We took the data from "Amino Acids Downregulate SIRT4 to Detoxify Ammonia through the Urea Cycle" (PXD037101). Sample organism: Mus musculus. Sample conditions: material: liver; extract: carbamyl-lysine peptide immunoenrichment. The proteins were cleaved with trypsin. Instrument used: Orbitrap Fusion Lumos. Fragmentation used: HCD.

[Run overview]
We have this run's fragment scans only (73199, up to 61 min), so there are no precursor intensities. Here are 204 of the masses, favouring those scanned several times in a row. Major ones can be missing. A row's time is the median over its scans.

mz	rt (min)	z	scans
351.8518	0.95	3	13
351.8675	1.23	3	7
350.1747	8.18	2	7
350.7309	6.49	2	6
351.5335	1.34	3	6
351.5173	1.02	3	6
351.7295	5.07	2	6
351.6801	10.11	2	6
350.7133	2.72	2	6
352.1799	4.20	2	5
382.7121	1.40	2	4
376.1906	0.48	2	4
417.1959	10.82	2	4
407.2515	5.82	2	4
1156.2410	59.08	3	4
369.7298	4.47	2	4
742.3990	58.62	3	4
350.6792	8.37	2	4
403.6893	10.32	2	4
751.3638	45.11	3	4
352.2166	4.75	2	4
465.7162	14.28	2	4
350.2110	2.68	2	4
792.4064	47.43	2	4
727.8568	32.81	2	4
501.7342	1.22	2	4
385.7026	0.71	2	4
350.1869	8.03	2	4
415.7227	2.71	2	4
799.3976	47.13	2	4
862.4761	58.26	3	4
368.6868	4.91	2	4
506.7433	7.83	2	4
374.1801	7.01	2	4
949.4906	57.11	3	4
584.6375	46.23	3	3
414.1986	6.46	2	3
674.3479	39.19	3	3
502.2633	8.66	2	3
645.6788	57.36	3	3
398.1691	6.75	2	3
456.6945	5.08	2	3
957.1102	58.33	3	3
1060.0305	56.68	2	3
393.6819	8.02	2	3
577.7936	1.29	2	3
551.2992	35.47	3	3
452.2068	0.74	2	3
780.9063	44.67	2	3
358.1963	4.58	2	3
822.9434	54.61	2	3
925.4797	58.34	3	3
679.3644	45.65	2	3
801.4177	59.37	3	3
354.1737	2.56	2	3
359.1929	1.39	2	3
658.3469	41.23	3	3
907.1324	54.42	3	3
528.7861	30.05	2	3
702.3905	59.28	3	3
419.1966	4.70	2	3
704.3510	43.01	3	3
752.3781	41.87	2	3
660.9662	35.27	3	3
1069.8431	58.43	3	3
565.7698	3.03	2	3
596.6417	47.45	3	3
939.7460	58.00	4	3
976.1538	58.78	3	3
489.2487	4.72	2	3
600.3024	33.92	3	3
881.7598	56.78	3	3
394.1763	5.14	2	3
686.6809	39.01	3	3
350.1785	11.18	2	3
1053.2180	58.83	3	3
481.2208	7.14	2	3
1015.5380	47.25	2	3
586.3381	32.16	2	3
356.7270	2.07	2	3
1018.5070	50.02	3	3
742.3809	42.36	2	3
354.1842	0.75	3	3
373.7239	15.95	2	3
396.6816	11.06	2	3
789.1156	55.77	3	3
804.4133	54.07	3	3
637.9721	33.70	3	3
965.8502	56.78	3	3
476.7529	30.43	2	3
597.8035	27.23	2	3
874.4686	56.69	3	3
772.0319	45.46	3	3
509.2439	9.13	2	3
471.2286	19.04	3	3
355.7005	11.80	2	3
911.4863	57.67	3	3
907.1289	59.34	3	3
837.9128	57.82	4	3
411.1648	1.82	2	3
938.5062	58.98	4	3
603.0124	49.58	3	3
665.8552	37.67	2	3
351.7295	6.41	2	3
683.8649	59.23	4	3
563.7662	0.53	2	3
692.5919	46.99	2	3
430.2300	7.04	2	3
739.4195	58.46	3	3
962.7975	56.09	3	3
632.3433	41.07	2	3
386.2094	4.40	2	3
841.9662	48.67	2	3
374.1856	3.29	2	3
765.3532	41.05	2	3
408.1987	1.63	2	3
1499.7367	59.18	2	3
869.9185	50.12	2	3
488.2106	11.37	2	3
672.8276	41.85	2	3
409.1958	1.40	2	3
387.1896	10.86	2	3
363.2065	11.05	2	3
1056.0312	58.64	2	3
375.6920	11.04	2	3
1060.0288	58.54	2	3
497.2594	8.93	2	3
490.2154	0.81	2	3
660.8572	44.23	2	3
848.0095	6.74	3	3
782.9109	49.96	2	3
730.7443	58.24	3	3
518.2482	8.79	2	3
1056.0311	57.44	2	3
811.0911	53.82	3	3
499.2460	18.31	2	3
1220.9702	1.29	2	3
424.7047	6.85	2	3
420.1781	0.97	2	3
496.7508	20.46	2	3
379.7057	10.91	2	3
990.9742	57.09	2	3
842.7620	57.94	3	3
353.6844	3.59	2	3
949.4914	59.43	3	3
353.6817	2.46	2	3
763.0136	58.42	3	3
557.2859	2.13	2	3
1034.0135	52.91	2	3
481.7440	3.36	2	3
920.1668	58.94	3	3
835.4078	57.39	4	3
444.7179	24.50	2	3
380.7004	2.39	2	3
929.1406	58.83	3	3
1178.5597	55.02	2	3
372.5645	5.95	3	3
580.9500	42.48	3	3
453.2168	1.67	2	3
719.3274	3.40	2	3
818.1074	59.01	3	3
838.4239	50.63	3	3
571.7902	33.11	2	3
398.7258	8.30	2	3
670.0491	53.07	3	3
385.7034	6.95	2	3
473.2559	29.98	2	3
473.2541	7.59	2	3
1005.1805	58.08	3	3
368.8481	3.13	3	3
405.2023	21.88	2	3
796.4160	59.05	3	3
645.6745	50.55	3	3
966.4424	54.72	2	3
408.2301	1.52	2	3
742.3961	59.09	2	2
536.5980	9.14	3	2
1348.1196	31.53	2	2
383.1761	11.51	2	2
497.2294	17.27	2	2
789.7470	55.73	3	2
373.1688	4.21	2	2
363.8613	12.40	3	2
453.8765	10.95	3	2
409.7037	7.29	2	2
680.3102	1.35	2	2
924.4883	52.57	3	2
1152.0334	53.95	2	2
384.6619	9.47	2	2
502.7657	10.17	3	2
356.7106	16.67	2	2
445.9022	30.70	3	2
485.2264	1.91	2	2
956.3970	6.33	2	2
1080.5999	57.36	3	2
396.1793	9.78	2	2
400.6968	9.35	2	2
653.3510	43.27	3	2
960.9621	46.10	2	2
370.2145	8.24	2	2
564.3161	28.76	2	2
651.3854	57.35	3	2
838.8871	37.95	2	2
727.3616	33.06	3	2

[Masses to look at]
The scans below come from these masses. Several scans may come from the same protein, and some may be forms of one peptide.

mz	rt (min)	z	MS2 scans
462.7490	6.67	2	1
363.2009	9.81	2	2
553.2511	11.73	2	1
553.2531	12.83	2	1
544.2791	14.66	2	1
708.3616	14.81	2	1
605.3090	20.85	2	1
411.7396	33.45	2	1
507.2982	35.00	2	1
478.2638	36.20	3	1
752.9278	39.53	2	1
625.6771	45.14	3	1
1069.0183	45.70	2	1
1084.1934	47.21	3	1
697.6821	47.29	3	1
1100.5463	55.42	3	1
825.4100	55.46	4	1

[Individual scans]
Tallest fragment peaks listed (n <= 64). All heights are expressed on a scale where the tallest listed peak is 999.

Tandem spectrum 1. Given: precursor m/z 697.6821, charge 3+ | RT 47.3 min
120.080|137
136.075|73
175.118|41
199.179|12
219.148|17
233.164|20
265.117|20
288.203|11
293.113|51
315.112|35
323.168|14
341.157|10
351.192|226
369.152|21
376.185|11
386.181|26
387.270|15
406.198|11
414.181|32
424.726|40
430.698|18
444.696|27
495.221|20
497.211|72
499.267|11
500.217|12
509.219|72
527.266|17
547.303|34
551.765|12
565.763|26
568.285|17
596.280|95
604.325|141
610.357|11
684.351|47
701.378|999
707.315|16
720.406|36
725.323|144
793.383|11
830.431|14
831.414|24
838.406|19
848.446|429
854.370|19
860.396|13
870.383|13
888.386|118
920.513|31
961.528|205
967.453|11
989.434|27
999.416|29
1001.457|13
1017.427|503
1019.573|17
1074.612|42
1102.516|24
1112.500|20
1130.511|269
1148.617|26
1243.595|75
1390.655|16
Best match: GSSHQVEYEILFPGC[+57.0215]VLR, probability 0.99
From: SEC14-like protein 2 (Sec14l2, Q99J08)
Annotated peaks:
* 120.080 = imm(F)
* 136.075 = imm(Y)
* 175.118 = y1
* 265.117 = internal-EY-CO
* 288.203 = y2
* 293.113 = internal-EY
* 315.112 = internal-PGC[+57.0215]
* 341.157 = a4
* 351.192 = y6++
* 369.152 = b4
* 387.270 = y3
* 406.198 = internal-YEI
* 414.181 = internal-PGC[+57.0215]V
* 424.726 = y7++
* 444.696 = b8++
* 497.211 = b5
* 500.217 = b9-H2O++
* 509.219 = b9++
* 527.266 = internal-PGC[+57.0215]VL
* 547.303 = y4
* 565.763 = b10++
* 568.285 = a6
* 596.280 = b6
* 604.325 = y5
* 684.351 = y6-NH3
* 701.378 = y6
* 707.315 = b7-H2O
* 725.323 = b7
* 831.414 = y7-NH3
* 848.446 = y7
* 860.396 = a8
* 870.383 = b8-H2O
* 888.386 = b8
* 961.528 = y8
* 989.434 = a9
* 999.416 = b9-H2O
* 1017.427 = b9
* 1074.612 = y9
* 1102.516 = a10
* 1112.500 = b10-H2O
* 1130.511 = b10
* 1243.595 = b11
* 1390.655 = b12

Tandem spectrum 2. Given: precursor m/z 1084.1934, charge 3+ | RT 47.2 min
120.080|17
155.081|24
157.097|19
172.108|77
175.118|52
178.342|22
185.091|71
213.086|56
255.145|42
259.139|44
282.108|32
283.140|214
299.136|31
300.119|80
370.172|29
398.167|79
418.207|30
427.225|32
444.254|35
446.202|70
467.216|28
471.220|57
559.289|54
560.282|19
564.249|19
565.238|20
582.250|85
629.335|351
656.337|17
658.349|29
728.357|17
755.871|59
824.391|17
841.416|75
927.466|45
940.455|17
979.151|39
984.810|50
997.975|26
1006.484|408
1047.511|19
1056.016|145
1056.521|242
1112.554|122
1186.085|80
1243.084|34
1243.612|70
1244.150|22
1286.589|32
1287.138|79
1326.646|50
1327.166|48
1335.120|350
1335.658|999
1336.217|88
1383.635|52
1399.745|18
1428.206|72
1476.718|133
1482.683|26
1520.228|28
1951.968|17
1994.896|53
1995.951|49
Best match: DPSPGQPSNFIVPFQEQAWQRPDGQPATR, probability 0.90
From: Basement membrane-specific heparan sulfate proteoglycan core protein (Hspg2, Q05793)
Annotated peaks:
* 120.080 = imm(F)
* 175.118 = y1
* 185.091 = a2
* 213.086 = b2
* 259.139 = y2-NH3
* 282.108 = b3-H2O
* 283.140 = internal-PGQ
* 299.136 = internal-PSN
* 300.119 = b3
* 370.172 = internal-SPGQ
* 398.167 = internal-PDGQ
* 427.225 = y4-NH3
* 444.254 = y4
* 446.202 = internal-PSNF
* 559.289 = internal-PSNFI
* 564.249 = b6-H2O
* 582.250 = b6
* 629.335 = y6
* 656.337 = y11++
* 658.349 = internal-PSNFIV
* 755.871 = y13++
* 824.391 = y8-NH3
* 841.416 = y8
* 997.975 = y17-NH3++
* 1006.484 = y17++
* 1047.511 = y18-NH3++
* 1056.016 = y18++
* 1056.521 = y18++ M+1
* 1112.554 = y19++
* 1186.085 = y20++
* 1326.646 = y23-NH3++

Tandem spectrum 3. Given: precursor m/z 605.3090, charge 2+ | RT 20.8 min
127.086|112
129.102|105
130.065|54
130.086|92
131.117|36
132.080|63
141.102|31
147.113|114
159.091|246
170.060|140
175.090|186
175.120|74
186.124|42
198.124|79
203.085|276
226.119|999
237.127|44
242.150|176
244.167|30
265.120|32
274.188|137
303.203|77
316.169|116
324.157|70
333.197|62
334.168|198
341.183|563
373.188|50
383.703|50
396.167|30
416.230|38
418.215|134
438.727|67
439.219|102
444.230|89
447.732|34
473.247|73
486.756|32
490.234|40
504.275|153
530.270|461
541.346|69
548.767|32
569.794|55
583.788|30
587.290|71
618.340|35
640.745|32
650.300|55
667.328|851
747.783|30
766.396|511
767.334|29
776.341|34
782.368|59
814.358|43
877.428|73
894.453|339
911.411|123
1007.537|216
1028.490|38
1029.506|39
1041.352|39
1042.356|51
Best match: AMLQVHGGSGPR, probability 0.99
From: Basement membrane-specific heparan sulfate proteoglycan core protein (Hspg2, Q05793)
Annotated peaks:
* 175.090 = a2
* 175.120 = y1
* 203.085 = b2
* 242.150 = internal-LQ
* 316.169 = b3
* 334.168 = y7++
* 373.188 = internal-MLQ
* 383.703 = y8++
* 416.230 = y4
* 438.727 = y9-H2O++
* 439.219 = y9-NH3++
* 444.230 = b4
* 447.732 = y9++
* 473.247 = y5
* 504.275 = y10++
* 530.270 = y6
* 569.794 = y11++
* 650.300 = y7-NH3
* 667.328 = y7
* 766.396 = y8
* 877.428 = y9-NH3
* 894.453 = y9
* 1007.537 = y10

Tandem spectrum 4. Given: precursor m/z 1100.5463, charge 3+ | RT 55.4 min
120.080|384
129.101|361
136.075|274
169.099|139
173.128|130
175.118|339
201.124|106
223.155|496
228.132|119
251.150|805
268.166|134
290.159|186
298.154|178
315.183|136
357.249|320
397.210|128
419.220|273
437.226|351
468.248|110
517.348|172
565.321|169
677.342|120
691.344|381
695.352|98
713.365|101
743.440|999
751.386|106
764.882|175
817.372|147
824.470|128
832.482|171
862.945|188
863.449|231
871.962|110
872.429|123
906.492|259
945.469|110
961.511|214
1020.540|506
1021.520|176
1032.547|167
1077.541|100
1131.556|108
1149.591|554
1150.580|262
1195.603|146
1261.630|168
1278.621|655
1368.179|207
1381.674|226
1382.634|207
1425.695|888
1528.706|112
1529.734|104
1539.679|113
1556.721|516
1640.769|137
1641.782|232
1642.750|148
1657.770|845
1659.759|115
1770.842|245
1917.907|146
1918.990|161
Best match: HLWKPAVEAYGEFLTMFEENYPETLKR with an M+1 precursor, probability 0.99
From: SEC14-like protein 2 (Sec14l2, Q99J08)
Annotated peaks:
* 120.080 = imm(F)
* 136.075 = imm(Y)
* 175.118 = y1
* 223.155 = a2
* 251.150 = b2
* 268.166 = internal-PAV
* 315.183 = y5-NH3++
* 419.220 = b3-H2O
* 437.226 = b3
* 517.348 = y4
* 565.321 = b4
* 691.344 = b12++
* 713.365 = y11++
* 743.440 = y6
* 764.882 = b13++
* 832.482 = b7
* 862.945 = b15-H2O++
* 863.449 = b15-NH3++
* 871.962 = b15++
* 906.492 = y7
* 961.511 = b8
* 1020.540 = y8
* 1032.547 = b9
* 1131.556 = y9-H2O
* 1149.591 = y9
* 1195.603 = b10
* 1261.630 = y10-NH3
* 1278.621 = y10
* 1381.674 = b12
* 1382.634 = b23-H2O++
* 1425.695 = y11
* 1539.679 = y12-NH3
* 1556.721 = y12
* 1640.769 = y13-NH3
* 1641.782 = y13-NH3 M+1
* 1657.770 = y13
* 1770.842 = y14
* 1917.907 = y15

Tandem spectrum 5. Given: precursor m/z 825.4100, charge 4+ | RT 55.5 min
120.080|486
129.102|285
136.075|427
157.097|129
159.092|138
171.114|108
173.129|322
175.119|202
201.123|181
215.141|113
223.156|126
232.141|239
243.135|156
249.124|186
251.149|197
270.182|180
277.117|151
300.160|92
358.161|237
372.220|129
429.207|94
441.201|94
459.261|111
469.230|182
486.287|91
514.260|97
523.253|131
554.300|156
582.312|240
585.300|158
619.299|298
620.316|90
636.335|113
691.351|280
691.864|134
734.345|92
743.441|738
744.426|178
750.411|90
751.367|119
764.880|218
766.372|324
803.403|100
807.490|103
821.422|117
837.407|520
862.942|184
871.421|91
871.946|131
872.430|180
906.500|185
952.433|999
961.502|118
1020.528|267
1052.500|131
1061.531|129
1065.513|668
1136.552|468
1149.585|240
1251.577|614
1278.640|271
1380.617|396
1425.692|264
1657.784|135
Best match: HLWKPAVEAYGEFLTMFEENYPETLKR, probability 0.99
From: SEC14-like protein 2 (Sec14l2, Q99J08)
Annotated peaks:
* 120.080 = imm(F)
* 136.075 = imm(Y)
* 159.092 = imm(W)
* 175.119 = y1
* 223.156 = a2
* 251.149 = b2
* 372.220 = y6++
* 691.351 = b12++
* 743.441 = y6
* 764.880 = b13++
* 821.422 = b14++
* 862.942 = b15-H2O++
* 871.946 = b15++
* 906.500 = y7
* 1052.500 = y17++
* 1149.585 = y9
* 1278.640 = y10
* 1425.692 = y11
* 1657.784 = y13

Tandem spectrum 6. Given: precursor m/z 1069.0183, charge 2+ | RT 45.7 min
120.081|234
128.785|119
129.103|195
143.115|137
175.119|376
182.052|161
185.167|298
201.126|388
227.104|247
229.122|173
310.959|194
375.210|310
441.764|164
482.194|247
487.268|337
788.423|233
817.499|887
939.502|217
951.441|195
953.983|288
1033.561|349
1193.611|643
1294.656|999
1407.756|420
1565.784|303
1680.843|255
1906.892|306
Best match: MVPEDGTLTC[+57.0215]SEPGIYVLR, probability 0.99
From: SEC14-like protein 2 (Sec14l2, Q99J08)
Annotated peaks:
* 175.119 = y1
* 227.104 = internal-PE
* 817.499 = y7
* 953.983 = y17++
* 1033.561 = y9
* 1193.611 = y10
* 1294.656 = y11
* 1407.756 = y12
* 1565.784 = y14
* 1680.843 = y15
* 1906.892 = y17

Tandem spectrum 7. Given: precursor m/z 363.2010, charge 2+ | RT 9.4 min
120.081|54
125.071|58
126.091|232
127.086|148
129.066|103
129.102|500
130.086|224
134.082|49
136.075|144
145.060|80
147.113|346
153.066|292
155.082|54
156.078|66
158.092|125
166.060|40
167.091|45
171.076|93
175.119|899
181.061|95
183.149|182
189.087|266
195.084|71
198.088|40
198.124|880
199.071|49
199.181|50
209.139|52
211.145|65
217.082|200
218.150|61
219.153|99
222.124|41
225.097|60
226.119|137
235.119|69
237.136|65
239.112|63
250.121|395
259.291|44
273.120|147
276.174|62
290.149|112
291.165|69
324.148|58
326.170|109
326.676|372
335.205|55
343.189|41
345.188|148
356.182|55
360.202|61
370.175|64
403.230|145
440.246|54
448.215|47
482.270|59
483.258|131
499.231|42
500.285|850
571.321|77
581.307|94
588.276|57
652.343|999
Best match: GPAPQQK, probability 0.85
From: Cyclin-A2 (Ccna2, P51943)
Annotated peaks:
* 127.086 = a2
* 129.102 = y1-H2O
* 130.086 = y1-NH3
* 147.113 = y1
* 155.082 = b2
* 198.124 = a3
* 226.119 = b3
* 403.230 = y3
* 482.270 = y4-H2O
* 483.258 = y4-NH3
* 500.285 = y4
* 571.321 = y5

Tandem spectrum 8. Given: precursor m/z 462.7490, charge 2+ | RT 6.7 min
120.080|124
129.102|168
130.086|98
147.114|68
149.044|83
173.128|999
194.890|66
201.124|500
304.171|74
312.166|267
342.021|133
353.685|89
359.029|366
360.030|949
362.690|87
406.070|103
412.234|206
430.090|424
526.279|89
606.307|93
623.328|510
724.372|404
Best match: SLTPNHQK, probability 0.99
From: Caveolae-associated protein 2 (Cavin2, Q63918)
Annotated peaks:
* 129.102 = y1-H2O
* 130.086 = y1-NH3
* 147.114 = y1
* 173.128 = a2
* 201.124 = b2
* 312.166 = y5++
* 353.685 = y6-H2O++
* 362.690 = y6++
* 412.234 = y3
* 526.279 = y4
* 606.307 = y5-NH3
* 623.328 = y5
* 724.372 = y6

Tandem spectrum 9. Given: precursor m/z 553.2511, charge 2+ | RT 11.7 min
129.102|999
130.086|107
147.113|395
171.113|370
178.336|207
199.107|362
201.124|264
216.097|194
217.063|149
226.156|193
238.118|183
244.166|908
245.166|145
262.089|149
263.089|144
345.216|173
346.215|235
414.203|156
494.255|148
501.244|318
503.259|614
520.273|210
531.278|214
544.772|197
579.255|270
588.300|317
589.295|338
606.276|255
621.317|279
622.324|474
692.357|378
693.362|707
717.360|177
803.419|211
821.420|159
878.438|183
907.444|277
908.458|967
Best match: M[+15.9949]NQQGADTPK, probability 0.99
From: SEC14-like protein 2 (Sec14l2, Q99J08)
Annotated peaks:
* 129.102 = y1-H2O
* 130.086 = y1-NH3
* 147.113 = y1
* 226.156 = y2-H2O
* 244.166 = y2
* 262.089 = b2
* 345.216 = y3
* 414.203 = y8-NH3++
* 531.278 = y5
* 588.300 = y6

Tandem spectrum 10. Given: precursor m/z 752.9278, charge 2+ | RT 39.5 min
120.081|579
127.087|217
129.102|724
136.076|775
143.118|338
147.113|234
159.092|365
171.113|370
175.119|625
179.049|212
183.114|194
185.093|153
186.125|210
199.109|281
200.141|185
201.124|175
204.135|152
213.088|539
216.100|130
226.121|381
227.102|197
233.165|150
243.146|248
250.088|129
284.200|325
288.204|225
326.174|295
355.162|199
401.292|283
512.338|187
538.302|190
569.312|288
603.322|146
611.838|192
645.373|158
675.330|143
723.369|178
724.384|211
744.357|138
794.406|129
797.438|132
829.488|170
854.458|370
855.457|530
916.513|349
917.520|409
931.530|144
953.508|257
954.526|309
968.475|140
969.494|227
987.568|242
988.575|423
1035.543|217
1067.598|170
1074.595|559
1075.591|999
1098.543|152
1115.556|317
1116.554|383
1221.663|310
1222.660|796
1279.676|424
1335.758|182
Best match: GLLFSASK[+57.0215]QDLLR, probability 0.70
From: SEC14-like protein 2 (Sec14l2, Q99J08), if the peptide is right
Annotated peaks:
* 120.081 = imm(F)
* 143.118 = a2
* 171.113 = b2
* 175.119 = y1
* 284.200 = b3
* 288.204 = y2
* 401.292 = y3
* 829.488 = y6
* 916.513 = y7
* 987.568 = y8
* 1074.595 = y9
* 1221.663 = y10

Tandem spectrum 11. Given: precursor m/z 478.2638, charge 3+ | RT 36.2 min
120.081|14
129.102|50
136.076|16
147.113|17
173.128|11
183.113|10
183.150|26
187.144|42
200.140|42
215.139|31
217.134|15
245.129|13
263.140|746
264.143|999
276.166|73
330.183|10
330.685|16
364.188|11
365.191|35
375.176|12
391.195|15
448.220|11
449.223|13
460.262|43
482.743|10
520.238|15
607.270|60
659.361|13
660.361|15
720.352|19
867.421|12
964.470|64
Best match: NLIKPFLSEDTR, probability 0.90
From: SEC14-like protein 2 (Sec14l2, Q99J08)
Annotated peaks:
* 120.081 = imm(F)
* 200.140 = a2
* 276.166 = y2
* 391.195 = y3
* 482.743 = y8++
* 520.238 = y4
* 607.270 = y5
* 720.352 = y6
* 867.421 = y7
* 964.470 = y8

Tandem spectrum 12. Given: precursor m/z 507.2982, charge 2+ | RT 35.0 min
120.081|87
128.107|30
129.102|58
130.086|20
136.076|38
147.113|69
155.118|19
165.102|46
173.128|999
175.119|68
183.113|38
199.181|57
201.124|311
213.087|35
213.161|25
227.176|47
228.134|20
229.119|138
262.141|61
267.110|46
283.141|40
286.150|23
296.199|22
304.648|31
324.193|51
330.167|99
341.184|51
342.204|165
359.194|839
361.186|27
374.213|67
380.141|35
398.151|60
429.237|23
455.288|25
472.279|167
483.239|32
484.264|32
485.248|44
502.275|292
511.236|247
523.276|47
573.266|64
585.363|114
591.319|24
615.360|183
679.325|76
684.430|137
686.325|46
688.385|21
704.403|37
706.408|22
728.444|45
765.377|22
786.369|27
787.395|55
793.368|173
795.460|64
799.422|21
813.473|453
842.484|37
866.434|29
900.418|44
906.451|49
Best match: TVEVLLPDK, probability 0.99
From: SEC14-like protein 2 (Sec14l2, Q99J08)
Annotated peaks:
* 129.102 = y1-H2O
* 130.086 = y1-NH3
* 147.113 = y1
* 173.128 = a2
* 183.113 = b2-H2O
* 199.181 = internal-LL-CO
* 201.124 = b2
* 213.087 = internal-PD
* 213.161 = internal-VL
* 227.176 = internal-LL
* 229.119 = internal-VE
* 262.141 = y2
* 324.193 = internal-EVL-H2O
* 330.167 = b3
* 341.184 = y3-H2O
* 342.204 = internal-EVL
* 359.194 = y3
* 429.237 = b4
* 455.288 = internal-EVLL
* 472.279 = y4
* 585.363 = y5
* 684.430 = y6
* 795.460 = y7-H2O
* 813.473 = y7

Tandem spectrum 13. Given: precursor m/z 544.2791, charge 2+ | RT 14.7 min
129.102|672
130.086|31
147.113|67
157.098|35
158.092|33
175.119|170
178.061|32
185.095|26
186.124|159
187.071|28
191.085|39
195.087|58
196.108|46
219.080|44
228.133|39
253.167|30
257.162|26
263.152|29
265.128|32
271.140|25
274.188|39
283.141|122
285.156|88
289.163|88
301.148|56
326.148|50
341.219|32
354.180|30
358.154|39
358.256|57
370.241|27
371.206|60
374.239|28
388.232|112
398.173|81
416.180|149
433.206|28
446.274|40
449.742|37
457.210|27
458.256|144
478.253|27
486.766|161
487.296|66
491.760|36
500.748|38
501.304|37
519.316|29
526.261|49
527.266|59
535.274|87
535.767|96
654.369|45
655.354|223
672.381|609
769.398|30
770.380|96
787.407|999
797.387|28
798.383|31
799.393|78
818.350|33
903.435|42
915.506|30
Best match: DGKDQGVNVR, probability 0.99
From: Epsin-1 (Epn1, Q80VP1) (or a close relative)
Annotated peaks:
* 129.102 = internal-GV-CO
* 157.098 = internal-GV
* 158.092 = y1-NH3
* 175.119 = y1
* 186.124 = internal-GK
* 257.162 = y2-NH3
* 271.140 = internal-GVN
* 274.188 = y2
* 283.141 = b3-H2O
* 285.156 = internal-QGV
* 301.148 = b3
* 371.206 = y3-NH3
* 388.232 = y3
* 398.173 = b4-H2O
* 416.180 = b4
* 449.742 = y8-NH3++
* 458.256 = y8++
* 478.253 = y9-NH3++
* 486.766 = y9++
* 487.296 = y4
* 535.274 = p-H2O++
* 535.767 = p-NH3++
* 655.354 = y6-NH3
* 672.381 = y6
* 769.398 = y7-H2O
* 770.380 = y7-NH3
* 787.407 = y7
* 915.506 = y8

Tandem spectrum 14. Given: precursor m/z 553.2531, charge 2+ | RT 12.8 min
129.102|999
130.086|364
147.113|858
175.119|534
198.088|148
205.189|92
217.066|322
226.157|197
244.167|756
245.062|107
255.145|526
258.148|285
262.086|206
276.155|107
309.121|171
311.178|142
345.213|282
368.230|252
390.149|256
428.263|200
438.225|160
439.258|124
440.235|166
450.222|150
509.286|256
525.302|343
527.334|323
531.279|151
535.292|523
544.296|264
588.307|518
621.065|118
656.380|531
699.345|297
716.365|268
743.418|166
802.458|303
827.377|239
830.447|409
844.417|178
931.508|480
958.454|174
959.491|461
Same precursor as scan 9. The peaks in common include that scan's b2, y1, y2, y3, y5 and y6.
Best match: M[+15.9949]NQQGADTPK, probability 0.99
From: SEC14-like protein 2 (Sec14l2, Q99J08)
Annotated peaks:
* 129.102 = y1-H2O
* 130.086 = y1-NH3
* 147.113 = y1
* 198.088 = b2-CH4SO
* 226.157 = y2-H2O
* 244.167 = y2
* 245.062 = b2-NH3
* 262.086 = b2
* 345.213 = y3
* 390.149 = b3
* 531.279 = y5
* 588.307 = y6
* 716.365 = y7
* 844.417 = y8
* 958.454 = y9

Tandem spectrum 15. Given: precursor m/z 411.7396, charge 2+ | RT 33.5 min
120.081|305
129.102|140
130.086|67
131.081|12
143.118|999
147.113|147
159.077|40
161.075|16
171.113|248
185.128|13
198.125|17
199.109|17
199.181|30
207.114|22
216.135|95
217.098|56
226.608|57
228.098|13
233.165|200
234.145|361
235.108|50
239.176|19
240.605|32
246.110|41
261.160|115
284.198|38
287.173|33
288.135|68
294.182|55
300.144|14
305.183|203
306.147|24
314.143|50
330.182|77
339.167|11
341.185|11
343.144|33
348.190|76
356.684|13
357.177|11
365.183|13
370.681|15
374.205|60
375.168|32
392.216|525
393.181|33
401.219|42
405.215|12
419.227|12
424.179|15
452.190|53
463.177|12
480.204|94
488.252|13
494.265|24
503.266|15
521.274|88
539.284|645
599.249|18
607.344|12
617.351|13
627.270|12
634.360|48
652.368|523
Best match: GLLFSASK, probability 0.99
From: SEC14-like protein 2 (Sec14l2, Q99J08)
Annotated peaks:
* 120.081 = imm(F)
* 129.102 = y1-H2O
* 130.086 = y1-NH3
* 131.081 = internal-SA-CO
* 143.118 = a2
* 147.113 = y1
* 159.077 = internal-SA
* 171.113 = b2
* 207.114 = internal-FS-CO
* 216.135 = y2-H2O
* 217.098 = internal-FS-H2O
* 228.098 = internal-SAS-H2O
* 233.165 = internal-LF-CO
* 234.145 = y2
* 235.108 = internal-FS
* 246.110 = internal-SAS
* 261.160 = internal-LF
* 284.198 = b3
* 287.173 = y3-H2O
* 288.135 = internal-FSA-H2O
* 305.183 = y3
* 306.147 = internal-FSA
* 330.182 = internal-LFS-H2O
* 348.190 = internal-LFS
* 374.205 = y4-H2O
* 392.216 = y4
* 393.181 = internal-FSAS
* 419.227 = internal-LFSA
* 521.274 = y5-H2O
* 539.284 = y5
* 634.360 = y6-H2O
* 652.368 = y6

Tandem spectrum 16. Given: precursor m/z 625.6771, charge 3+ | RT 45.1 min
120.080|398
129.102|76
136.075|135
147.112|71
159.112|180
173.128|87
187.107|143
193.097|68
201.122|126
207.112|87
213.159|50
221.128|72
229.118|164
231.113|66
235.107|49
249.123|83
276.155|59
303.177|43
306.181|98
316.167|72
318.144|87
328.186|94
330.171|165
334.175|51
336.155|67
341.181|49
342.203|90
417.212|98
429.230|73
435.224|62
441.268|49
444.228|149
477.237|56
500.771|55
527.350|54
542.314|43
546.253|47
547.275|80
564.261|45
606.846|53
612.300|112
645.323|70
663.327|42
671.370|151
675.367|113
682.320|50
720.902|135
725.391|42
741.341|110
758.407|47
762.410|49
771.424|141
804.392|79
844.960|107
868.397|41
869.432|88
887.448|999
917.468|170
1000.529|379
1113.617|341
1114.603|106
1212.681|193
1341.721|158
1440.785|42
Best match: VSFTVEVLLPDKAAEEK, probability 0.99
From: SEC14-like protein 2 (Sec14l2, Q99J08)
Annotated peaks:
* 120.080 = imm(F)
* 129.102 = y1-H2O
* 147.112 = y1
* 159.112 = a2
* 173.128 = internal-TV-CO
* 187.107 = b2
* 201.122 = internal-TV
* 207.112 = internal-SF-CO
* 213.159 = internal-VL
* 221.128 = internal-FT-CO
* 229.118 = internal-VE
* 231.113 = internal-FT-H2O
* 235.107 = internal-SF
* 249.123 = internal-FT
* 276.155 = y2
* 306.181 = a3
* 316.167 = b3-H2O
* 318.144 = internal-SFT-H2O
* 328.186 = internal-VEV
* 334.175 = b3
* 336.155 = internal-SFT
* 341.181 = internal-PDK
* 342.203 = internal-EVL
* 417.212 = b4-H2O
* 435.224 = b4
* 441.268 = internal-VEVL
* 444.228 = y8++
* 477.237 = internal-FTVE
* 500.771 = y9++
* 547.275 = y5
* 606.846 = y11++
* 612.300 = internal-PDKAAE
* 645.323 = b6-H2O
* 663.327 = b6
* 671.370 = y12++
* 675.367 = y6
* 720.902 = y13++
* 762.410 = b7
* 771.424 = y14++
* 844.960 = y15++
* 869.432 = y8-H2O
* 887.448 = y8
* 1000.529 = y9
* 1113.617 = y10
* 1212.681 = y11
* 1341.721 = y12
* 1440.785 = y13

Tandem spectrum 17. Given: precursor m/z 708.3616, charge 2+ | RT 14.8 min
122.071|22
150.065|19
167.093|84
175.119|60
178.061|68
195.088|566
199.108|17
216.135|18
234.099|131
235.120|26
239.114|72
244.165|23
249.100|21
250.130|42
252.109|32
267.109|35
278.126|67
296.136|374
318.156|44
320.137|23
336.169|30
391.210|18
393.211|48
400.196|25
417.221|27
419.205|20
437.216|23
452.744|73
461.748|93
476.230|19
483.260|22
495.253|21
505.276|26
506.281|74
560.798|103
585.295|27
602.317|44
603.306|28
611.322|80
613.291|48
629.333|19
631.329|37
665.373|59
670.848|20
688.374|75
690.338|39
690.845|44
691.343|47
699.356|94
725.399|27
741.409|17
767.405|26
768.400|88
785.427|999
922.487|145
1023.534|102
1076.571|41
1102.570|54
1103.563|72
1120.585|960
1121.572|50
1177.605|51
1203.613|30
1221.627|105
Best match: GHTPTHPGTLNQR, probability 0.99
From: Basement membrane-specific heparan sulfate proteoglycan core protein (Hspg2, Q05793)
Annotated peaks:
* 167.093 = a2
* 175.119 = y1
* 195.088 = b2
* 199.108 = internal-TP
* 235.120 = internal-HP
* 239.114 = internal-HT
* 278.126 = b3-H2O
* 296.136 = b3
* 318.156 = internal-HTP-H2O
* 336.169 = internal-HTP
* 400.196 = y3-NH3
* 417.221 = y3
* 437.216 = internal-HTPT
* 452.744 = y8-H2O++
* 461.748 = y8++
* 476.230 = b5-H2O
* 483.260 = internal-PGTLN
* 560.798 = y10++
* 602.317 = y11-H2O++
* 611.322 = y11++
* 613.291 = b6-H2O
* 670.848 = y12-H2O++
* 688.374 = y6
* 699.356 = p-H2O++
* 768.400 = y7-NH3
* 785.427 = y7
* 922.487 = y8
* 1023.534 = y9
* 1102.570 = y10-H2O
* 1103.563 = y10-NH3
* 1120.585 = y10
* 1221.627 = y11

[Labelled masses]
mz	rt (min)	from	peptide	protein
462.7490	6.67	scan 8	SLTPNHQK	Cavin2
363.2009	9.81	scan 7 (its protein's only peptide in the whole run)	GPAPQQK	Ccna2 (rests on one peptide)
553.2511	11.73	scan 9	M[+15.9949]NQQGADTPK	Sec14l2
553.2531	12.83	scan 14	M[+15.9949]NQQGADTPK	Sec14l2
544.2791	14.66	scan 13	DGKDQGVNVR	Epn1 (or a close relative)
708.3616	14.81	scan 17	GHTPTHPGTLNQR	Hspg2
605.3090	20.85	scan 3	AMLQVHGGSGPR	Hspg2
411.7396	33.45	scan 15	GLLFSASK	Sec14l2
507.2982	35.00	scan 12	TVEVLLPDK	Sec14l2
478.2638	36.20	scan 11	NLIKPFLSEDTR	Sec14l2
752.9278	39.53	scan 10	GLLFSASK[+57.0215]QDLLR (uncertain)	Sec14l2, if the peptide is right
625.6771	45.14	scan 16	VSFTVEVLLPDKAAEEK	Sec14l2
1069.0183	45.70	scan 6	MVPEDGTLTC[+57.0215]SEPGIYVLR	Sec14l2
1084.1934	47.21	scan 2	DPSPGQPSNFIVPFQEQAWQRPDGQPATR	Hspg2
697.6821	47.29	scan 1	GSSHQVEYEILFPGC[+57.0215]VLR	Sec14l2
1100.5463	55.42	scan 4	HLWKPAVEAYGEFLTMFEENYPETLKR with an M+1 precursor	Sec14l2
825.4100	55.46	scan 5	HLWKPAVEAYGEFLTMFEENYPETLKR	Sec14l2

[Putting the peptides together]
- Scans 1, 4, 5, 6, 9, 11, 12, 14, 15 and 16: 8 peptides of SEC14-like protein 2 (Sec14l2, Q99J08). These scans cover residues 110-117, 162-188, 203-214, 287-304, 346-364 and 377-403 of its 403 residues. Scan 10 may belong here too.
- Scans 2, 3 and 17: 3 peptides of Basement membrane-specific heparan sulfate proteoglycan core protein (Hspg2, Q05793). These scans cover residues 648-660, 1046-1074 and 1945-1956 of its 3707 residues.